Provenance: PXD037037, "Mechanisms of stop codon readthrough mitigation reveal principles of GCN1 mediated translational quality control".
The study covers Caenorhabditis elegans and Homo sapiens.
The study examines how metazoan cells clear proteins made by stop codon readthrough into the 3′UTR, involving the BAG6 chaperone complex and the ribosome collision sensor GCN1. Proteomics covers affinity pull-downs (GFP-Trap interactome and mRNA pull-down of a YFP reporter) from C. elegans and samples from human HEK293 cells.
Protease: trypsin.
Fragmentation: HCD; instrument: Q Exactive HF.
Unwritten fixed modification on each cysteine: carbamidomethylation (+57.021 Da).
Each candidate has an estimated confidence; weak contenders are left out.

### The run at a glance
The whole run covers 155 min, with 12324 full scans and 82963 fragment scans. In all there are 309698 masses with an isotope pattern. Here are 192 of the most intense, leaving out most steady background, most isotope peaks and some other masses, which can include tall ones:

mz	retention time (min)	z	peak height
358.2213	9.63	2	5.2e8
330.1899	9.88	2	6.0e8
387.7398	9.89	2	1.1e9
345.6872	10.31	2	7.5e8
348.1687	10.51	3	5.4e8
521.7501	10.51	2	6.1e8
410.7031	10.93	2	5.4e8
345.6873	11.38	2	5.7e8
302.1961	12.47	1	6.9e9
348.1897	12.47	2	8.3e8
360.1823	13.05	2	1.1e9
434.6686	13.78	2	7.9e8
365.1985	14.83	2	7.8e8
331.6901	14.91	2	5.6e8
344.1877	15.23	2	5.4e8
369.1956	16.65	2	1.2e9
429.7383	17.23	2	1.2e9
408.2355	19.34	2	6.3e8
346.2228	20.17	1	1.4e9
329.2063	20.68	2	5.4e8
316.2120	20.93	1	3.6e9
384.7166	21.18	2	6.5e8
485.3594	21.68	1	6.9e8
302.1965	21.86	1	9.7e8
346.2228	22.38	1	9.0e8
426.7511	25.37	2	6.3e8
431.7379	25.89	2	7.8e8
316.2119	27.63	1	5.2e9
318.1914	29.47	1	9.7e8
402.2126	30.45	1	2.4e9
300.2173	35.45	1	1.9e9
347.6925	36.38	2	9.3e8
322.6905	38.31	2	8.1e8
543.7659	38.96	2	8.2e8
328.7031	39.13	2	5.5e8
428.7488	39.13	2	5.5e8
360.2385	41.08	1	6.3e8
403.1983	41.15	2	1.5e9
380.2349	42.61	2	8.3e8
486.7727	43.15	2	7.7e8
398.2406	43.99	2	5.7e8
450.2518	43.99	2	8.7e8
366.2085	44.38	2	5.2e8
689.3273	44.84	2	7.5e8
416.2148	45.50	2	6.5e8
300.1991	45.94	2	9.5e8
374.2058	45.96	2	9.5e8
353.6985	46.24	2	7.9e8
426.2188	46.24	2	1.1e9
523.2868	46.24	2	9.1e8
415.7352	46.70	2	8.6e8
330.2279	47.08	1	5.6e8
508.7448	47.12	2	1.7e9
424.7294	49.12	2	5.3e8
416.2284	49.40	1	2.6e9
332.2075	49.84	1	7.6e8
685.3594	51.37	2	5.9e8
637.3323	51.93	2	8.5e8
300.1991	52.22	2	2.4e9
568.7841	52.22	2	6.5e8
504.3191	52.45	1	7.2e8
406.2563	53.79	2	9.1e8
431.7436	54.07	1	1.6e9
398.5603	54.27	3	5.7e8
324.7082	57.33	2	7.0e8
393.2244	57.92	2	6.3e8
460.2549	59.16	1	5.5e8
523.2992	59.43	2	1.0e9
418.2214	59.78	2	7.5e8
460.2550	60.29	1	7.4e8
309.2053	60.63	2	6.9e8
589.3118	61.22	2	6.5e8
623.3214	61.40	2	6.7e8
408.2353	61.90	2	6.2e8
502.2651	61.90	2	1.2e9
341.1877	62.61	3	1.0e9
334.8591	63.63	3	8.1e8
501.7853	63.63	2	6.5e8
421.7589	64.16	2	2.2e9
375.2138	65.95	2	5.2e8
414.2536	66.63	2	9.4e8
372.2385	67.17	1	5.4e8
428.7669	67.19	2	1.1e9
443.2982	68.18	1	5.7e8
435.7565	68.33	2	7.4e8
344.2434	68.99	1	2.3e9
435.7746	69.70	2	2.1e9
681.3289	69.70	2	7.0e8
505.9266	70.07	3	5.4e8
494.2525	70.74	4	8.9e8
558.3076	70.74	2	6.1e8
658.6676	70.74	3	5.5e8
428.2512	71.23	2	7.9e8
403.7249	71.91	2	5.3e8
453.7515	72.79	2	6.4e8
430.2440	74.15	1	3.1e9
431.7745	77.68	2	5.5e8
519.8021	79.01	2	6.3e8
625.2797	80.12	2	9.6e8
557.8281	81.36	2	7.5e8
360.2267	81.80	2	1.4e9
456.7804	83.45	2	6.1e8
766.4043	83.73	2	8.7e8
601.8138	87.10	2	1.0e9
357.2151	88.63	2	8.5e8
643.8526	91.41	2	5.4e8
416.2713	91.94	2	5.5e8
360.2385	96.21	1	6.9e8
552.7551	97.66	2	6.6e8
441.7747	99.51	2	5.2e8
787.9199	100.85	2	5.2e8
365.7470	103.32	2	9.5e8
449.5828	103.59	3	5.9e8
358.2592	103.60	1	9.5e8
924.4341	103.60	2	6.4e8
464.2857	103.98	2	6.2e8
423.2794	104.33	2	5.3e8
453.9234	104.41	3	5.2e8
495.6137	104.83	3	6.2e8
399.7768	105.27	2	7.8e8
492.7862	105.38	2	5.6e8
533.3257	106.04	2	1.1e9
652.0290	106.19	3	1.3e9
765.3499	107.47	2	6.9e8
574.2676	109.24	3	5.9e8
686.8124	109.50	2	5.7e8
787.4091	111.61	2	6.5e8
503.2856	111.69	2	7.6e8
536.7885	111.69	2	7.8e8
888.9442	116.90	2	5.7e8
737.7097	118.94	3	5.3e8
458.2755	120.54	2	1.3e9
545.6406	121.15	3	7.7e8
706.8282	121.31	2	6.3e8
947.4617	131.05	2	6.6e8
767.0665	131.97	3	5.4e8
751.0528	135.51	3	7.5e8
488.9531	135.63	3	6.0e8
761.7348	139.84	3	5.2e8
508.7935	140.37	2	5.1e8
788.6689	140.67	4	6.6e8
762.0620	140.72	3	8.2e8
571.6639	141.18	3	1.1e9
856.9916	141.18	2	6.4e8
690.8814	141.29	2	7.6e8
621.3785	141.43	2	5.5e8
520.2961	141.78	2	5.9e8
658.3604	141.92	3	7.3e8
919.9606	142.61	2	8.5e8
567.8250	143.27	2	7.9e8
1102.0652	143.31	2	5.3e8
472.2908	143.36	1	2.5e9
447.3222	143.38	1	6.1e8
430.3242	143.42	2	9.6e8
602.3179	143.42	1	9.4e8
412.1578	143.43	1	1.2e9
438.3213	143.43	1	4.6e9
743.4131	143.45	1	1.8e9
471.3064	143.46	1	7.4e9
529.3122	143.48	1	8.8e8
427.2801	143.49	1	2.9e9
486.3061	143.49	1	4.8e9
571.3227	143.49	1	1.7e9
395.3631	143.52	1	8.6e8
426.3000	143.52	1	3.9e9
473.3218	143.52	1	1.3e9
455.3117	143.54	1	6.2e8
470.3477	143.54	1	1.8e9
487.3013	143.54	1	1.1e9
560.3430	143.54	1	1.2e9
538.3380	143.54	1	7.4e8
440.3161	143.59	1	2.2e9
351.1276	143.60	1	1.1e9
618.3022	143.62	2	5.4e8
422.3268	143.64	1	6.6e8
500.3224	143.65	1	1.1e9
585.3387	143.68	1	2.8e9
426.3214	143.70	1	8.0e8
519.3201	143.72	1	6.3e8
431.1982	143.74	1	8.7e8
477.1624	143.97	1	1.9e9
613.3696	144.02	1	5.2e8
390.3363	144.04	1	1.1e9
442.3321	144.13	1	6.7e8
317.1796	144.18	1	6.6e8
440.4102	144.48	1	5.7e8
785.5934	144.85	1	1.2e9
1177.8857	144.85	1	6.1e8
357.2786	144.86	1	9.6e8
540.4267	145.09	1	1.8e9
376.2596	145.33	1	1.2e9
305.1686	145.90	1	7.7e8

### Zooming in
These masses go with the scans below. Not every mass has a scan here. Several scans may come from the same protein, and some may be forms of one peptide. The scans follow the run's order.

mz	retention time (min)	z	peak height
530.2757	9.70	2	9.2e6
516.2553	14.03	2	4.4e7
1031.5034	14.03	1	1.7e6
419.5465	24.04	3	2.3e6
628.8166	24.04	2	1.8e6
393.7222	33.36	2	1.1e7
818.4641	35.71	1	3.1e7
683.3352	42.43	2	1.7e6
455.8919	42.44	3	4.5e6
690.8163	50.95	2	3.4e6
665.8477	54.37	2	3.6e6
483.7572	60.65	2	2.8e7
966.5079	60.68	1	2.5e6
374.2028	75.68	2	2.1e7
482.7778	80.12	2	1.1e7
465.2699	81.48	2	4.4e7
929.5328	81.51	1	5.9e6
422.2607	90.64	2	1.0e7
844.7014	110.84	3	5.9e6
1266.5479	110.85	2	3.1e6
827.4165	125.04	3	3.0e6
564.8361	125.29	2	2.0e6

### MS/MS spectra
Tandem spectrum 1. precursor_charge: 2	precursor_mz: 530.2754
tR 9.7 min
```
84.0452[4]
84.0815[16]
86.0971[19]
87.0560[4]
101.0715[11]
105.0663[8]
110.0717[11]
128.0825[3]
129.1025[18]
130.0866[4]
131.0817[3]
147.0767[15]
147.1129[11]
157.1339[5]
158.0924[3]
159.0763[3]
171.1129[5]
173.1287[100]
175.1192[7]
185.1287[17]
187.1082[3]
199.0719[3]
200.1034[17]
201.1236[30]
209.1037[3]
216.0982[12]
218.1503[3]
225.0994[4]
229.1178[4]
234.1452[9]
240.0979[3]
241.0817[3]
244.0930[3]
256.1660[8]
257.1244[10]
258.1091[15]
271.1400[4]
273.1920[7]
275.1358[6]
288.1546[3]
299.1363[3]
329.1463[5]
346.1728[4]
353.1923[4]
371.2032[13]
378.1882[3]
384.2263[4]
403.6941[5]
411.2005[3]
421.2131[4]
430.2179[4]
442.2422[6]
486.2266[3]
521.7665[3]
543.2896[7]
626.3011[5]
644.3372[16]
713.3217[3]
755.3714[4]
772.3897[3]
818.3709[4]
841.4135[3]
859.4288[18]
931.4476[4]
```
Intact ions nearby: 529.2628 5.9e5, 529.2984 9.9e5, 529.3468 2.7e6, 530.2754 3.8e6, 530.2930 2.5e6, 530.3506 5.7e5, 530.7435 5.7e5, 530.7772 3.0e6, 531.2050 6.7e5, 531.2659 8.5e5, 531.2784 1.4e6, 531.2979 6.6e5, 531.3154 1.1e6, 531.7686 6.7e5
Fragment assignments:
147.11  y1
234.15  y2
371.20  y3
442.24  y4
543.29  y5
644.34  y6
772.39  y7
859.43  y8
430.22  y8^2
201.12  b2
288.15  b3
129.10  y1-H2O
130.09  y1-NH3
353.19  y3-H2O
755.37  y7-NH3
378.19  y7-NH3^2
841.41  y8-H2O
421.21  y8-H2O^2
173.13  a2
521.77  p-NH3^2
209.10  int AH
216.10  int SQ
225.10  int HS
411.20  int TTAH
84.05  Imm-Q-NH3
84.08  Imm-K-NH3
86.10  Imm-L/I
101.07  Imm-Q
110.07  Imm-H
First choice: SLSQTTAHSK
Estimated probability: 99%
From: TPR_REGION domain-containing protein (rmd-2, Q8MQB5)

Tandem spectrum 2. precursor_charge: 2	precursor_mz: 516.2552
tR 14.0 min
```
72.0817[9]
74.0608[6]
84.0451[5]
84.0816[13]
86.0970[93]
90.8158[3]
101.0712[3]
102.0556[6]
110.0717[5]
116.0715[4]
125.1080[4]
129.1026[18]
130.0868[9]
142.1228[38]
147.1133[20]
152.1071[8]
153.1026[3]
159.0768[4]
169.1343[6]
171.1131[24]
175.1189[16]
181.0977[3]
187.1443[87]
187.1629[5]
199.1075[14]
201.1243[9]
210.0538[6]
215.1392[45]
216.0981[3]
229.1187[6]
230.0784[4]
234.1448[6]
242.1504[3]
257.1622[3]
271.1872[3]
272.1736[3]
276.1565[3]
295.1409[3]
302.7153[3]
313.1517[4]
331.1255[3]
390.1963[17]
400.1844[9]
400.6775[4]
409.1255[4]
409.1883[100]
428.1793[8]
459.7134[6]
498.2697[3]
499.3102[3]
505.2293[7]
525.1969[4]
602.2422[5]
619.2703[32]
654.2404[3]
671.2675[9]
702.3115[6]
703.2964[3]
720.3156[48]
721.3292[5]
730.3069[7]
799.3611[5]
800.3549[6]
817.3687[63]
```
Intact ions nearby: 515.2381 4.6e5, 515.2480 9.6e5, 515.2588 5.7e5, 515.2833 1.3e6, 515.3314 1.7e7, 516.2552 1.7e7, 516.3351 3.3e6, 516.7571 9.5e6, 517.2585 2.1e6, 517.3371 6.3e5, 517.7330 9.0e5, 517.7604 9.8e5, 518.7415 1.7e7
Fragment assignments:
147.11  y1
276.16  y2
390.20  y3
505.23  y4
619.27  y5
720.32  y6
817.37  y7
409.19  y7^2
459.71  y8^2
215.14  b2
129.10  y1-H2O
130.09  y1-NH3
602.24  y5-NH3
702.31  y6-H2O
703.30  y6-NH3
799.36  y7-H2O
400.18  y7-H2O^2
400.68  y7-NH3^2
187.14  a2
171.11  int TP-CO
181.10  int TP-H2O
199.11  int TP
216.10  int TN
230.08  int ND
295.14  int PTN-H2O
313.15  int PTN
331.13  int TND
428.18  int PTND
671.27  int PTNDNE
74.06  Imm-T
84.05  Imm-E-H2O
84.08  Imm-K-NH3
86.10  Imm-L/I
102.06  Imm-E
First choice: ITPTNDNEK
Estimated probability: 99%
From: TPR_REGION domain-containing protein (rmd-2, Q8MQB5)

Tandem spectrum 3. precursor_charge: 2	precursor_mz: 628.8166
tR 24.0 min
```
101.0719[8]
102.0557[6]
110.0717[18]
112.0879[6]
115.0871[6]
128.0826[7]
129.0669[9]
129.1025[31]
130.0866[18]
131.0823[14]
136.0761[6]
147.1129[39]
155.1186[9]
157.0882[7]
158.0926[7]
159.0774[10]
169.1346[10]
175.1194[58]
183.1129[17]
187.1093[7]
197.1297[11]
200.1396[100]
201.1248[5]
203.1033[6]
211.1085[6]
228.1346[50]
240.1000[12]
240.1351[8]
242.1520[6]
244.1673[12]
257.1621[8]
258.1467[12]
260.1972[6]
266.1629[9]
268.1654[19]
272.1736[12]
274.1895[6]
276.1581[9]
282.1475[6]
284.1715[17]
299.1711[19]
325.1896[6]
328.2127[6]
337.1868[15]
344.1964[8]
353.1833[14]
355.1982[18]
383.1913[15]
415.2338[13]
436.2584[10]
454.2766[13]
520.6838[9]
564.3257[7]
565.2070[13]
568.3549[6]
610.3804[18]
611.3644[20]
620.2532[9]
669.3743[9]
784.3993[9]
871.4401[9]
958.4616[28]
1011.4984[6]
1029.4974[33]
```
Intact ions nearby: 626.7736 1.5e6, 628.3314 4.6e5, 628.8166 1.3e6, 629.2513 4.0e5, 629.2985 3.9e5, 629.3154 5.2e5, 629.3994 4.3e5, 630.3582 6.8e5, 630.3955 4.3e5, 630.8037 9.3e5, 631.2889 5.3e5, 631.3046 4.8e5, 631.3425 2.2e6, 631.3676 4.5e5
Fragment assignments:
147.11  y1
284.17  y2
454.28  y4
669.37  y6
784.40  y7
871.44  y8
958.46  y9
1029.50  y10
228.13  b2
299.17  b3
129.10  y1-H2O
130.09  y1-NH3
266.16  y2-H2O
1011.50  y10-H2O
211.11  b2-NH3
282.15  b3-NH3
200.14  a2
131.08  int AS-CO
159.08  int AS
101.07  Imm-Q
110.07  Imm-H
First choice: NLASSDSQGLHK
Estimated probability: 99%
From: Endoribonuclease dcr-1 (dcr-1, P34529)

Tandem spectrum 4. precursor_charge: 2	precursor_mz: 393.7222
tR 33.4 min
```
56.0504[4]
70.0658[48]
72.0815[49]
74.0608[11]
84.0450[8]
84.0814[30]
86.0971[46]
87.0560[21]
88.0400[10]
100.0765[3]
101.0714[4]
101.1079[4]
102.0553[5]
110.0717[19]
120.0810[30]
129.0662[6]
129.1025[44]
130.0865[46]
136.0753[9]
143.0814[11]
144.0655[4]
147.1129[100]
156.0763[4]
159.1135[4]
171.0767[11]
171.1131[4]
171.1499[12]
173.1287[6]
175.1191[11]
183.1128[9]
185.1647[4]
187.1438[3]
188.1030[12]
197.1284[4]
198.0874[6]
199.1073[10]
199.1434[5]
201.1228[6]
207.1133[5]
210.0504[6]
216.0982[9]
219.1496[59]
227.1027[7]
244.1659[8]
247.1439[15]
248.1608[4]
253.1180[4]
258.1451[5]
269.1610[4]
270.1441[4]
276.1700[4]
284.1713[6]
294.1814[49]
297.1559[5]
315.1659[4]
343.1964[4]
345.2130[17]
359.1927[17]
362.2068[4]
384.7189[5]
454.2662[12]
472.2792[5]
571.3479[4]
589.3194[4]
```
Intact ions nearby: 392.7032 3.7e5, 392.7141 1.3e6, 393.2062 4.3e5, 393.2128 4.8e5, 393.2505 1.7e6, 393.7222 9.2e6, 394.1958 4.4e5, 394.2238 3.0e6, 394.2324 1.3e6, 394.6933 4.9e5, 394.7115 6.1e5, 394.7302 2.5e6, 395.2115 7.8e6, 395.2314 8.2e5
Fragment assignments:
147.11  y1
359.19  y3
472.28  y4
571.35  y5
216.10  b2
315.17  b3
129.10  y1-H2O
130.09  y1-NH3
454.27  y4-H2O
198.09  b2-H2O
297.16  b3-H2O
188.10  a2
384.72  p-H2O^2
70.07  Imm-P
72.08  Imm-V
84.05  Imm-Q-NH3
84.08  Imm-K-NH3
86.10  Imm-L/I
88.04  Imm-D
101.07  Imm-Q
101.11  Imm-K
First choice: SQVLPDK
Estimated probability: 25%
Alternatives: anything else [75%]
From: Endoribonuclease dcr-1 (dcr-1, P34529), if the peptide is right

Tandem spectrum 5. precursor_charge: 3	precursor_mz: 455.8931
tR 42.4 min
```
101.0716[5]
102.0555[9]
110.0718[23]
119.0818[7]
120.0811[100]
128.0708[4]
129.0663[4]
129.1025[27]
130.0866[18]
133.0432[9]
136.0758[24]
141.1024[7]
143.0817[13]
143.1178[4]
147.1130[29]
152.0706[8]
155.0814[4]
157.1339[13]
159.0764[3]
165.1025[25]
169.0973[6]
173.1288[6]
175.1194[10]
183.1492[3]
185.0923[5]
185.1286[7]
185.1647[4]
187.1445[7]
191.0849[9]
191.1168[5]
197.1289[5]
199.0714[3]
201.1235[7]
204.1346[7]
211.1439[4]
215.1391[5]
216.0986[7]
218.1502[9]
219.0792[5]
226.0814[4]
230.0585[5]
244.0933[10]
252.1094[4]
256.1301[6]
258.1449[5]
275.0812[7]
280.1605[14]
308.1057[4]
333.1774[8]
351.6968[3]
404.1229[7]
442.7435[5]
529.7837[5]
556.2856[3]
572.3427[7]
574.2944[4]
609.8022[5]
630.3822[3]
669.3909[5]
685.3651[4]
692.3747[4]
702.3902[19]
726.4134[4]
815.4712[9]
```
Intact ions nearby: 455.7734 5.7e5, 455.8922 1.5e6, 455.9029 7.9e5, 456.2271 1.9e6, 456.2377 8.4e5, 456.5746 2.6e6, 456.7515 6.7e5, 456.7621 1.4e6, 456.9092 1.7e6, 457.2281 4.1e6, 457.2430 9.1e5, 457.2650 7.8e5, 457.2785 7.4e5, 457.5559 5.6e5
Fragment assignments:
147.11  y1
702.39  y6
351.70  y6^2
815.47  y7
529.78  y9^2
609.80  y10^2
308.11  b2
129.10  y1-H2O
130.09  y1-NH3
258.14  y2-H2O
685.37  y6-NH3
404.12  int CNE
102.06  Imm-E
120.08  Imm-F
133.04  Imm-C(cam)
First choice: FCNEIGNRVEK
Estimated probability: 99%
From: TPR_REGION domain-containing protein (rmd-2, Q8MQB5)

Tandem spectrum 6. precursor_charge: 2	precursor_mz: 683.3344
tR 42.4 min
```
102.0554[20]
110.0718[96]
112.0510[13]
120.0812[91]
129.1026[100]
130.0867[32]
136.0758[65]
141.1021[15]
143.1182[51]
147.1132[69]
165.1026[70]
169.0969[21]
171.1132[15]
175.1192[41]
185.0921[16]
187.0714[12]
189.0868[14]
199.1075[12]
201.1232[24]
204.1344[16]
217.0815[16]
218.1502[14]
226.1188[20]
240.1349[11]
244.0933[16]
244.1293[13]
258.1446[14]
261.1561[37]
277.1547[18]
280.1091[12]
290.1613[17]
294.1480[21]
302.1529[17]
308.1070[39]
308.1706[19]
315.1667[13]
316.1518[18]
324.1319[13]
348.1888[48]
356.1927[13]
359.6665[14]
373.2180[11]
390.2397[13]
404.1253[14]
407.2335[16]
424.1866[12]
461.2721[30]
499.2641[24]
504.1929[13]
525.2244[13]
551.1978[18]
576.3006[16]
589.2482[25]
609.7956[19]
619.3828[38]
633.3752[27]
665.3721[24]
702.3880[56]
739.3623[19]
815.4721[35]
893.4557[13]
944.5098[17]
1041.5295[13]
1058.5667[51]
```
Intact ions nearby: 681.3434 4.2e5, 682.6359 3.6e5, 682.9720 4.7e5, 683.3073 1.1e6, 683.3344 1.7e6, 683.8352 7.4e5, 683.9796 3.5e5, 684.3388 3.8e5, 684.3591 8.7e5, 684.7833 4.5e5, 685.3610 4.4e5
Same neutral mass as scan 5, in a different charge state and at about the same time. Shared peaks include scan 5's b2, y1, y6, y7 and y10^2.
Fragment assignments:
147.11  y1
702.39  y6
815.47  y7
944.51  y8
1058.57  y9
609.80  y10^2
308.11  b2
551.20  b4
129.10  y1-H2O
130.09  y1-NH3
258.14  y2-H2O
1041.53  y9-NH3
280.11  a2
404.13  int CNE
499.26  int NRVE
102.06  Imm-E
120.08  Imm-F
First choice: FCNEIGNRVEK
Estimated probability: 99%
From: TPR_REGION domain-containing protein (rmd-2, Q8MQB5)

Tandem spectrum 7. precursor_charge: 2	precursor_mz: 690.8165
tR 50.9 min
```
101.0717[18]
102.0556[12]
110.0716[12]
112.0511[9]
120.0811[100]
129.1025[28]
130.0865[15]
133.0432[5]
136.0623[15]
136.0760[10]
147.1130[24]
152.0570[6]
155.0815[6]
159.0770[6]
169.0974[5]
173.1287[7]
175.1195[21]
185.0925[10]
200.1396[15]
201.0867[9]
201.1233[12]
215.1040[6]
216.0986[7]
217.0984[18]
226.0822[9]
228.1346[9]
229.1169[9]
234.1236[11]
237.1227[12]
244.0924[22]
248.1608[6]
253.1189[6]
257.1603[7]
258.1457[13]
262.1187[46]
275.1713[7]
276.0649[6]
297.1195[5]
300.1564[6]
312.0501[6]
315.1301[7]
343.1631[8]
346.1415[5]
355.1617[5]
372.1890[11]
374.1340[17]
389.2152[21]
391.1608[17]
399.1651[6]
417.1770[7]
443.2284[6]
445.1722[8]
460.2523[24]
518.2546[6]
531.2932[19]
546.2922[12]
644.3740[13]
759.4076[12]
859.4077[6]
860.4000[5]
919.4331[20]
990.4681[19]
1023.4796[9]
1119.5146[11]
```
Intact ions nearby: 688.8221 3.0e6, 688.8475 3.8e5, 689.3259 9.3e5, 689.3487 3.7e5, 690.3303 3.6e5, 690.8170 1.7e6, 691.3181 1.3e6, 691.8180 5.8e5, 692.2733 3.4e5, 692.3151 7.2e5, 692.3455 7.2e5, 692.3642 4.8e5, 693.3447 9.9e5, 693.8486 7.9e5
Fragment assignments:
147.11  y1
275.17  y2
389.22  y3
460.25  y4
531.29  y5
644.37  y6
759.41  y7
919.43  y8
990.47  y9
1119.51  y10
262.12  b2
391.16  b3
129.10  y1-H2O
130.09  y1-NH3
257.16  y2-H2O
258.15  y2-NH3
372.19  y3-NH3
443.23  y4-NH3
374.13  b3-NH3
445.17  b4-NH3
234.12  a2
201.09  int EA
201.12  int DL-CO
216.10  int NE-CO
226.08  int NE-H2O
229.12  int DL
244.09  int NE
276.06  int CD
297.12  int NEA-H2O
300.16  int DLA
315.13  int NEA
101.07  Imm-Q
102.06  Imm-E
120.08  Imm-F
133.04  Imm-C(cam)
First choice: FNEACDLAANQK
Estimated probability: 99%
From: Mitotic checkpoint serine/threonine-protein kinase bub-1 (bub-1, Q21776)

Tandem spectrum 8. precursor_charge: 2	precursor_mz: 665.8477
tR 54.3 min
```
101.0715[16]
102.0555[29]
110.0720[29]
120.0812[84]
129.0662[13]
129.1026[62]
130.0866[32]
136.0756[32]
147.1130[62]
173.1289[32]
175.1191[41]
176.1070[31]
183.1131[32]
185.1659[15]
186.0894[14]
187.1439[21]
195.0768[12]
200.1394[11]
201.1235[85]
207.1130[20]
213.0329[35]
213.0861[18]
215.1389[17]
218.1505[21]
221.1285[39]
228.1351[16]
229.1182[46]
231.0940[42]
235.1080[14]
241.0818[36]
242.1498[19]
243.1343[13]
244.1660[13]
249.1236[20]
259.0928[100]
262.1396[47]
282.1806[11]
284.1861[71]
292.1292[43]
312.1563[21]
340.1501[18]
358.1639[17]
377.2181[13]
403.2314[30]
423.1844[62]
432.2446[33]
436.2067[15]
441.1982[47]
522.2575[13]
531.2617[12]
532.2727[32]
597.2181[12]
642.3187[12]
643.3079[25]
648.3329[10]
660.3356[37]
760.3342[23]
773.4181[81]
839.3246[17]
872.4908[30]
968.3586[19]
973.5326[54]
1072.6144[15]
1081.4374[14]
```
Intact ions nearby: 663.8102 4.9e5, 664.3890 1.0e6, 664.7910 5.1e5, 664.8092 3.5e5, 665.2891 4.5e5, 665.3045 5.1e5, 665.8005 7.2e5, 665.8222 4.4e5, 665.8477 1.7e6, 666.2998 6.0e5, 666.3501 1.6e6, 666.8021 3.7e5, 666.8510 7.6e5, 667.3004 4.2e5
Fragment assignments:
147.11  y1
218.15  y2
403.23  y4
532.27  y5
660.34  y6
773.42  y7
872.49  y8
973.53  y9
1072.61  y10
259.09  b2
358.16  b3
129.10  y1-H2O
130.09  y1-NH3
200.14  y2-H2O
201.12  y2-NH3
642.32  y6-H2O
643.31  y6-NH3
241.08  b2-H2O
340.15  b3-H2O
441.20  b4-H2O
102.06  a1
231.09  a2
186.09  int GQ
229.12  int EV
242.15  int IQ
101.07  Imm-Q
First choice: EEVTVIQEGQAK
Estimated probability: 99%
From: tRNA (guanine(26)-N(2))-dimethyltransferase (trm-1, Q23270)

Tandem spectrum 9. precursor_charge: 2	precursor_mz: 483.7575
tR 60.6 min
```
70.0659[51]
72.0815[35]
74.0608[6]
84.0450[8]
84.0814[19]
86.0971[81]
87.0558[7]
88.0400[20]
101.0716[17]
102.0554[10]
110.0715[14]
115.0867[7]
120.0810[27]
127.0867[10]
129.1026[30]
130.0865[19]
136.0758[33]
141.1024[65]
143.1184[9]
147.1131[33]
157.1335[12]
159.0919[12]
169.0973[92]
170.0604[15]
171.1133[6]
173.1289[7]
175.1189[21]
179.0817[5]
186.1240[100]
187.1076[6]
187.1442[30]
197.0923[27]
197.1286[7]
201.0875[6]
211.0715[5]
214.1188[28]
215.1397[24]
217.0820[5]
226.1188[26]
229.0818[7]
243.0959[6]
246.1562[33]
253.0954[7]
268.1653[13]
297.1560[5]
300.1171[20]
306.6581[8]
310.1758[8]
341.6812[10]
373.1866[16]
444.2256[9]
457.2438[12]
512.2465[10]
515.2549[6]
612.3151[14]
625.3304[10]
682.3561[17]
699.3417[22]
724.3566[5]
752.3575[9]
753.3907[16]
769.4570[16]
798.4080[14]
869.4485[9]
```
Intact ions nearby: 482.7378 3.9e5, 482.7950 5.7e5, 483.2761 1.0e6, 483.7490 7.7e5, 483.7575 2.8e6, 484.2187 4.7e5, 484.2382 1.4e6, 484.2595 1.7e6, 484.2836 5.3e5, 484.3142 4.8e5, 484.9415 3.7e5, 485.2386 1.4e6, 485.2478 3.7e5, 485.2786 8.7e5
Fragment assignments:
175.12  y1
246.16  y2
515.25  y5
612.32  y6
306.66  y6^2
699.34  y7
798.41  y8
869.45  y9
169.10  b2
268.17  b3
141.10  a2
70.07  Imm-P
72.08  Imm-V
88.04  Imm-D
First choice: PAVSPPGDAR
Estimated probability: 95%
From: NADH-ubiquinone oxidoreductase 75 kDa subunit, mitochondrial (nuo-5, Q9N4Y8)

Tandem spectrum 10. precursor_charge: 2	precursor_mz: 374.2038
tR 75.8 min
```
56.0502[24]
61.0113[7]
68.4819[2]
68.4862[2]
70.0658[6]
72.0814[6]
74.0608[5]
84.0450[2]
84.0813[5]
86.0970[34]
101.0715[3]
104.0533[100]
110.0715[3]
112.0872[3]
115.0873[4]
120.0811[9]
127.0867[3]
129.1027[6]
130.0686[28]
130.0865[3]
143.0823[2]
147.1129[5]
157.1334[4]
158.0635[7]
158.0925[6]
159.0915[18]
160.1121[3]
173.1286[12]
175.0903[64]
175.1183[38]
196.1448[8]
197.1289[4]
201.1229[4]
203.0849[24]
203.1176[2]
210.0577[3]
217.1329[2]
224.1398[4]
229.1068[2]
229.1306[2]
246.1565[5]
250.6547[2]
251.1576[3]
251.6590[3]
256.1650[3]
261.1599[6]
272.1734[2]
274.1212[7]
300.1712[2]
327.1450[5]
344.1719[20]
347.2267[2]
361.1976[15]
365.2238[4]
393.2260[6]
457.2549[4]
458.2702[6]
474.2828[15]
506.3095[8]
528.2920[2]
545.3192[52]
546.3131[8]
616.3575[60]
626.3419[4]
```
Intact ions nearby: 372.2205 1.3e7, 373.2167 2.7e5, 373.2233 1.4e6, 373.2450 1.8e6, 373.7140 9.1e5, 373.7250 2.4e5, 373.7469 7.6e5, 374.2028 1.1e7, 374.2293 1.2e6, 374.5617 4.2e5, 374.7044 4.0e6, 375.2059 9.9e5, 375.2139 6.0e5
Fragment assignments: nothing assigned
First choice: none found

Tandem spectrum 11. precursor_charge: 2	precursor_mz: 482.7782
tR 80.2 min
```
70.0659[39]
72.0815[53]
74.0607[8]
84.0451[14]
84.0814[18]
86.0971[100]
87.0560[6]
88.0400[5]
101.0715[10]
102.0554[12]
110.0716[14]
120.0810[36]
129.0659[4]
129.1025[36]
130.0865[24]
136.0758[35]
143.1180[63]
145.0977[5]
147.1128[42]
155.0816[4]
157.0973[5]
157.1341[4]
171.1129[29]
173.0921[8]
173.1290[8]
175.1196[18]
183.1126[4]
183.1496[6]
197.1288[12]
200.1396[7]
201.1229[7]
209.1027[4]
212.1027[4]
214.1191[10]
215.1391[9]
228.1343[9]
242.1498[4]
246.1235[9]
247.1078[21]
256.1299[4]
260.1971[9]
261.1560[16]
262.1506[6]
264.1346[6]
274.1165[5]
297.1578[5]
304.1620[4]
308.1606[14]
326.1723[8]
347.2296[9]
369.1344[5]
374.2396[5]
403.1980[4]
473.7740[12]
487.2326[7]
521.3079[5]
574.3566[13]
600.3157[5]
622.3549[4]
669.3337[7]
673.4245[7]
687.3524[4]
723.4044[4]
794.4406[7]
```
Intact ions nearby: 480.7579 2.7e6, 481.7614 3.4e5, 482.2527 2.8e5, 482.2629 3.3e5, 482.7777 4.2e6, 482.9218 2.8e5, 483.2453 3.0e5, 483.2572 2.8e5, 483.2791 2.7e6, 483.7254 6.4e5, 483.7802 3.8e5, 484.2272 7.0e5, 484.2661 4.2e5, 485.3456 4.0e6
Fragment assignments:
147.11  y1
261.16  y2
374.24  y3
521.31  y4
622.35  y5
723.40  y6
794.44  y7
171.11  b2
242.15  b3
129.10  y1-H2O
130.09  y1-NH3
143.12  a2
473.77  p-H2O^2
74.06  Imm-T
84.08  Imm-K-NH3
86.10  Imm-L/I
87.06  Imm-N
120.08  Imm-F
First choice: GLATTFINK
Estimated probability: 75%
Alternatives: GIATTFINK [20%]
These differ only by I and L, which have the same mass.
From: RNA helicase (sacy-1, Q9N5K1)

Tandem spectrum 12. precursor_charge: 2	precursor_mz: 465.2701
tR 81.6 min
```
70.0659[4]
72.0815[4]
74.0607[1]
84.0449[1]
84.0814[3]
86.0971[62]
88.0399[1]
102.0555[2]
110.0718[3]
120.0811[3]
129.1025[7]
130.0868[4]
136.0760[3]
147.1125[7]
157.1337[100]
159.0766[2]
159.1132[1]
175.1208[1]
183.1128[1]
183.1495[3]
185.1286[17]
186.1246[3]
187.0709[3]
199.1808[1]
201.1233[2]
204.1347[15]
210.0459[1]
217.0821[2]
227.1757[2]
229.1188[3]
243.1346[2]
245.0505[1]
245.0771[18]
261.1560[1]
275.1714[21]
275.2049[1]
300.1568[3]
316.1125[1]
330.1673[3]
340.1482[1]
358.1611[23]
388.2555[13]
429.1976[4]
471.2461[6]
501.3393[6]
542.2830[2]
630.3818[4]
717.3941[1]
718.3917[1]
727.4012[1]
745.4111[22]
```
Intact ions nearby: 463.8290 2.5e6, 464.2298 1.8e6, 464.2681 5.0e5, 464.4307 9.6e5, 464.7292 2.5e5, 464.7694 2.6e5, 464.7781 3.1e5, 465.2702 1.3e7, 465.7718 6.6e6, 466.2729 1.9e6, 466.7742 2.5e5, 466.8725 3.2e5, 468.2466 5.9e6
Fragment assignments:
147.11  y1
204.13  y2
275.17  y3
388.26  y4
501.34  y5
630.38  y6
745.41  y7
185.13  b2
300.16  b3
429.20  b4
542.28  b5
129.10  y1-H2O
130.09  y1-NH3
186.12  y2-H2O
727.40  y7-H2O
157.13  a2
199.18  int IL-CO
201.12  int ID-CO
217.08  int DE-CO
227.18  int IL
229.12  int ID
243.13  int EI
245.08  int DE
340.15  int IDE-H2O
358.16  int IDE
471.25  int IDEI
84.04  Imm-E-H2O
84.08  Imm-K-NH3
86.10  Imm-L/I
88.04  Imm-D
102.06  Imm-E
First choice: AIDEILAGK
Estimated probability: 99%
From: NADH-ubiquinone oxidoreductase 75 kDa subunit, mitochondrial (nuo-5, Q9N4Y8)

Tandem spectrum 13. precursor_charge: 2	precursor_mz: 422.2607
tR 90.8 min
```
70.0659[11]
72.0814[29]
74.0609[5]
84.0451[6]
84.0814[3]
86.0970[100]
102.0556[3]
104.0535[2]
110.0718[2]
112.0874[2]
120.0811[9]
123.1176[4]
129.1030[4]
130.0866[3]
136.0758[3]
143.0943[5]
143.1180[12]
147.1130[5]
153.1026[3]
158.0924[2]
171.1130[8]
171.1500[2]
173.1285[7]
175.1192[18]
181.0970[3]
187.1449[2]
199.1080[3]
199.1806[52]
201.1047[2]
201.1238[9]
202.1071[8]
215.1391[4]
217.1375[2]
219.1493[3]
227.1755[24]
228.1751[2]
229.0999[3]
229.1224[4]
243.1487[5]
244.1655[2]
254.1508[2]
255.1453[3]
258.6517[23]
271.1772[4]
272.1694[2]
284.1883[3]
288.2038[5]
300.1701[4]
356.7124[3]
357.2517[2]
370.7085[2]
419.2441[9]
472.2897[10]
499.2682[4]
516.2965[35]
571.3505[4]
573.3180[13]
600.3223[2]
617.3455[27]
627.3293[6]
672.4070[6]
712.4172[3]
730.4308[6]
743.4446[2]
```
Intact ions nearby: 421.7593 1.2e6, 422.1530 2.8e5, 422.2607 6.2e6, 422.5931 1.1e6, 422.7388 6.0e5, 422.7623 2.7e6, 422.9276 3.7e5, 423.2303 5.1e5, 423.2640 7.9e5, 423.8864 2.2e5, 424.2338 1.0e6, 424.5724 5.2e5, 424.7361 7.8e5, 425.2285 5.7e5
Fragment assignments:
175.12  y1
288.20  y2
419.24  y3
516.30  y4
258.65  y4^2
617.35  y5
730.43  y6
227.18  b2
158.09  y1-NH3
271.18  y2-NH3
499.27  y4-NH3
600.32  y5-NH3
300.17  y5-H2O^2
712.42  y6-H2O
356.71  y6-H2O^2
199.18  a2
171.11  int TP-CO
181.10  int TP-H2O
187.14  int LT-CO
199.11  int TP
201.10  int PM-CO
215.14  int LT
229.10  int PM
70.07  Imm-P
74.06  Imm-T
86.10  Imm-L/I
104.05  Imm-M
112.09  Imm-R-NH3
First choice: LLTPMIR
Estimated probability: 98%
From: NADH-ubiquinone oxidoreductase 75 kDa subunit, mitochondrial (nuo-5, Q9N4Y8)

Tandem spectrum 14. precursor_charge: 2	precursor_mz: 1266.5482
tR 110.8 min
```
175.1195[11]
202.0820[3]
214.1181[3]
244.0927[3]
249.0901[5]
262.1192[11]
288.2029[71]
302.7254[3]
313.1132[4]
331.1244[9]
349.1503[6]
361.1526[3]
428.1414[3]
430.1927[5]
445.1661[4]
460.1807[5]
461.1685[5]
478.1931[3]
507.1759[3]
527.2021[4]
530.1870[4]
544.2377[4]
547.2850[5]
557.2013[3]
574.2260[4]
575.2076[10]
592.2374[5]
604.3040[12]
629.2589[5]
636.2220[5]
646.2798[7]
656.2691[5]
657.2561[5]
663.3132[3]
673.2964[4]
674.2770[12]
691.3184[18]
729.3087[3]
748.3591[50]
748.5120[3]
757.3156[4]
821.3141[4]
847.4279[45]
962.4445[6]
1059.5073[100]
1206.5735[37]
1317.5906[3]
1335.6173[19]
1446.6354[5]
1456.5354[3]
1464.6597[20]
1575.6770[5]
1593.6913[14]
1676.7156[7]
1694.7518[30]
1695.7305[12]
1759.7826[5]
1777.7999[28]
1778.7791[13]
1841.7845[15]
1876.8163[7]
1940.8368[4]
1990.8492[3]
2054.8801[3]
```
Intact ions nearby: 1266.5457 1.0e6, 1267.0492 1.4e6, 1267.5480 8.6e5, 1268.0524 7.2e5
Fragment assignments:
175.12  y1
288.20  y2
547.29  y5
604.30  y6
748.36  y8
847.43  y9
962.44  y10
1059.51  y11
1206.57  y12
1335.62  y13
1464.66  y14
1593.69  y15
1694.75  y16
1940.84  y18
2054.88  y19
262.12  b2
349.15  b3
478.19  b4
592.24  b5
460.18  b4-H2O
461.17  b4-NH3
574.23  b5-H2O
575.21  b5-NH3
673.30  b6-H2O
674.28  b6-NH3
821.31  b7-NH3
202.08  int NS
214.12  int NV
244.09  int EN
249.09  int M[Oxidation]T
313.11  int NSE-H2O
331.12  int NSE
361.15  int NVM[Oxidation]
430.19  int SENV
445.17  int NSEN
507.18  int M[Oxidation]TEE
First choice: FNSENVM[Oxidation]TEEEFPDVGSGGSDLR
Estimated probability: 99%
From: NADH-ubiquinone oxidoreductase 75 kDa subunit, mitochondrial (nuo-5, Q9N4Y8)

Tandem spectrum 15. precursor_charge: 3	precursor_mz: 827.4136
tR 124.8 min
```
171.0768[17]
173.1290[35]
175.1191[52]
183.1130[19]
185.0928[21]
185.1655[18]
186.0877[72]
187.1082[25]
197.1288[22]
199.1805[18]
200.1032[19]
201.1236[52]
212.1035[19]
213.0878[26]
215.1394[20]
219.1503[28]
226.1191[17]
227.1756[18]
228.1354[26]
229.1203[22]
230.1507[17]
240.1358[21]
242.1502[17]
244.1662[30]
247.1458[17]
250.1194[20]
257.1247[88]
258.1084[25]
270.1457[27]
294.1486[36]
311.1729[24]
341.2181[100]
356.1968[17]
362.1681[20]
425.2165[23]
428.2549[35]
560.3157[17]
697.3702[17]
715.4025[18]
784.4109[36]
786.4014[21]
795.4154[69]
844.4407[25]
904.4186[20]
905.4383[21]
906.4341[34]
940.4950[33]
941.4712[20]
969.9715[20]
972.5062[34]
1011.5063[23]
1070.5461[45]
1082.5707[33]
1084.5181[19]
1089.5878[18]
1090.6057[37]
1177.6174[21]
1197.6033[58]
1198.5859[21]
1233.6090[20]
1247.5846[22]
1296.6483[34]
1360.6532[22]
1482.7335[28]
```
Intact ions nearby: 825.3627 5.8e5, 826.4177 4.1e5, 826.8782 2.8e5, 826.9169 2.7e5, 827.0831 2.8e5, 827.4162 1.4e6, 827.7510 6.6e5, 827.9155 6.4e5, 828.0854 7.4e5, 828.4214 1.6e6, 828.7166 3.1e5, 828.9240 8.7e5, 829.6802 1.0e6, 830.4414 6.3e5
Fragment assignments:
244.17  y2
341.22  y3
428.25  y4
715.40  y7
844.44  y8
972.51  y9
247.15  b2
362.17  b3
219.15  a2
First choice: VFDPSTASSSLSQTVQESTVSPPK isolated at M+1
Estimated probability: 90%
From: Endoribonuclease dcr-1 (dcr-1, P34529)

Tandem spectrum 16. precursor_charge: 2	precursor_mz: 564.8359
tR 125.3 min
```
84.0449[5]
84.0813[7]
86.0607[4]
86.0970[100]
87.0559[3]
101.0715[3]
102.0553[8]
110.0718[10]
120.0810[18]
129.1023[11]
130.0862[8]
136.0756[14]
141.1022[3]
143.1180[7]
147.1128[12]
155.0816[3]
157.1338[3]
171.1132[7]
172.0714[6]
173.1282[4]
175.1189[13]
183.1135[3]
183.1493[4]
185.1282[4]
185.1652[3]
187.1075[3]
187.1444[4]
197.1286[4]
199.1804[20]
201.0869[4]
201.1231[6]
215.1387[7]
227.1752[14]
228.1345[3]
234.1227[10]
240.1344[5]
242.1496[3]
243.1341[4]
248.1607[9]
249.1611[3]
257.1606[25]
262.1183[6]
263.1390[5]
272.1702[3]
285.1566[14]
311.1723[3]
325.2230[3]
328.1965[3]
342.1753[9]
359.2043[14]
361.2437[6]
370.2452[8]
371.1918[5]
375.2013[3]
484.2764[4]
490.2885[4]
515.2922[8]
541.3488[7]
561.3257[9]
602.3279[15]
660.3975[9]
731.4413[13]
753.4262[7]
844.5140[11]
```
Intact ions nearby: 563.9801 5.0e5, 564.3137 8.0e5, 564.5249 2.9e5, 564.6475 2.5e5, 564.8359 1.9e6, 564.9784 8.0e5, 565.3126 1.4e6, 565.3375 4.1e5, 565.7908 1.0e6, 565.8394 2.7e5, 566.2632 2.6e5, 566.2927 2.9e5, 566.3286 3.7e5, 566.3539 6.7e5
Fragment assignments:
147.11  y1
248.16  y2
361.24  y3
490.29  y4
561.33  y5
660.40  y6
844.51  y8
172.07  b3
285.16  b4
129.10  y1-H2O
130.09  y1-NH3
87.06  a2
257.16  a4
228.13  int GGL
242.15  int AVA
371.19  int AVAE
84.04  Imm-E-H2O
84.08  Imm-K-NH3
86.10  Imm-L/I
102.06  Imm-E
First choice: GGGLLAVAELTK
Estimated probability: 99%
From: RNA helicase (sacy-1, Q9N5K1)

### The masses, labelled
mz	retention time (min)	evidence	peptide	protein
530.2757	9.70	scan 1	SLSQTTAHSK	rmd-2
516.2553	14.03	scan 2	ITPTNDNEK	rmd-2
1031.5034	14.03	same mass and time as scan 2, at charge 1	ITPTNDNEK	rmd-2
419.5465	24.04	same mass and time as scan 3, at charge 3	NLASSDSQGLHK	dcr-1
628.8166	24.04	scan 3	NLASSDSQGLHK	dcr-1
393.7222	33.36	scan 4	SQVLPDK (only a guess)	dcr-1, if the peptide is right
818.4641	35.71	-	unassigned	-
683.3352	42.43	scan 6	FCNEIGNRVEK	rmd-2
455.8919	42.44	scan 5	FCNEIGNRVEK	rmd-2
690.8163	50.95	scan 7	FNEACDLAANQK	bub-1
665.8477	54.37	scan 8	EEVTVIQEGQAK	trm-1
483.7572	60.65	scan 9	PAVSPPGDAR	nuo-5
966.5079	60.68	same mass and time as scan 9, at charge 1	PAVSPPGDAR	nuo-5
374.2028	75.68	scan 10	unassigned	-
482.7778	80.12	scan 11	GLATTFINK (I or L uncertain)	sacy-1
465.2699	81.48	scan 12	AIDEILAGK	nuo-5
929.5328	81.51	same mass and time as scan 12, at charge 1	AIDEILAGK	nuo-5
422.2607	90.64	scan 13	LLTPMIR	nuo-5
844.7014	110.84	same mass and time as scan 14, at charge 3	FNSENVM[Oxidation]TEEEFPDVGSGGSDLR	nuo-5
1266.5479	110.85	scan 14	FNSENVM[Oxidation]TEEEFPDVGSGGSDLR	nuo-5
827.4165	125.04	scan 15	VFDPSTASSSLSQTVQESTVSPPK isolated at M+1	dcr-1
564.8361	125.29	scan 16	GGGLLAVAELTK	sacy-1

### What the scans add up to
- Scans 1, 2, 5 and 6: 3 peptides of TPR_REGION domain-containing protein (rmd-2, Q8MQB5). These scans cover residues 143-152, 195-205 and 357-365 of its 378 residues.
- Scans 3 and 15: 2 peptides of Endoribonuclease dcr-1 (dcr-1, P34529). These scans cover residues 429-440 and 1222-1245 of its 1910 residues. Scan 4 may belong here too.
- Scans 9, 12, 13 and 14: 4 peptides of NADH-ubiquinone oxidoreductase 75 kDa subunit, mitochondrial (nuo-5, Q9N4Y8). These scans cover residues 305-311, 364-386, 455-463 and 608-617 of its 729 residues.
- Scans 11 and 16: 2 peptides of RNA helicase (sacy-1, Q9N5K1). These scans cover residues 131-142 and 539-547 of its 630 residues.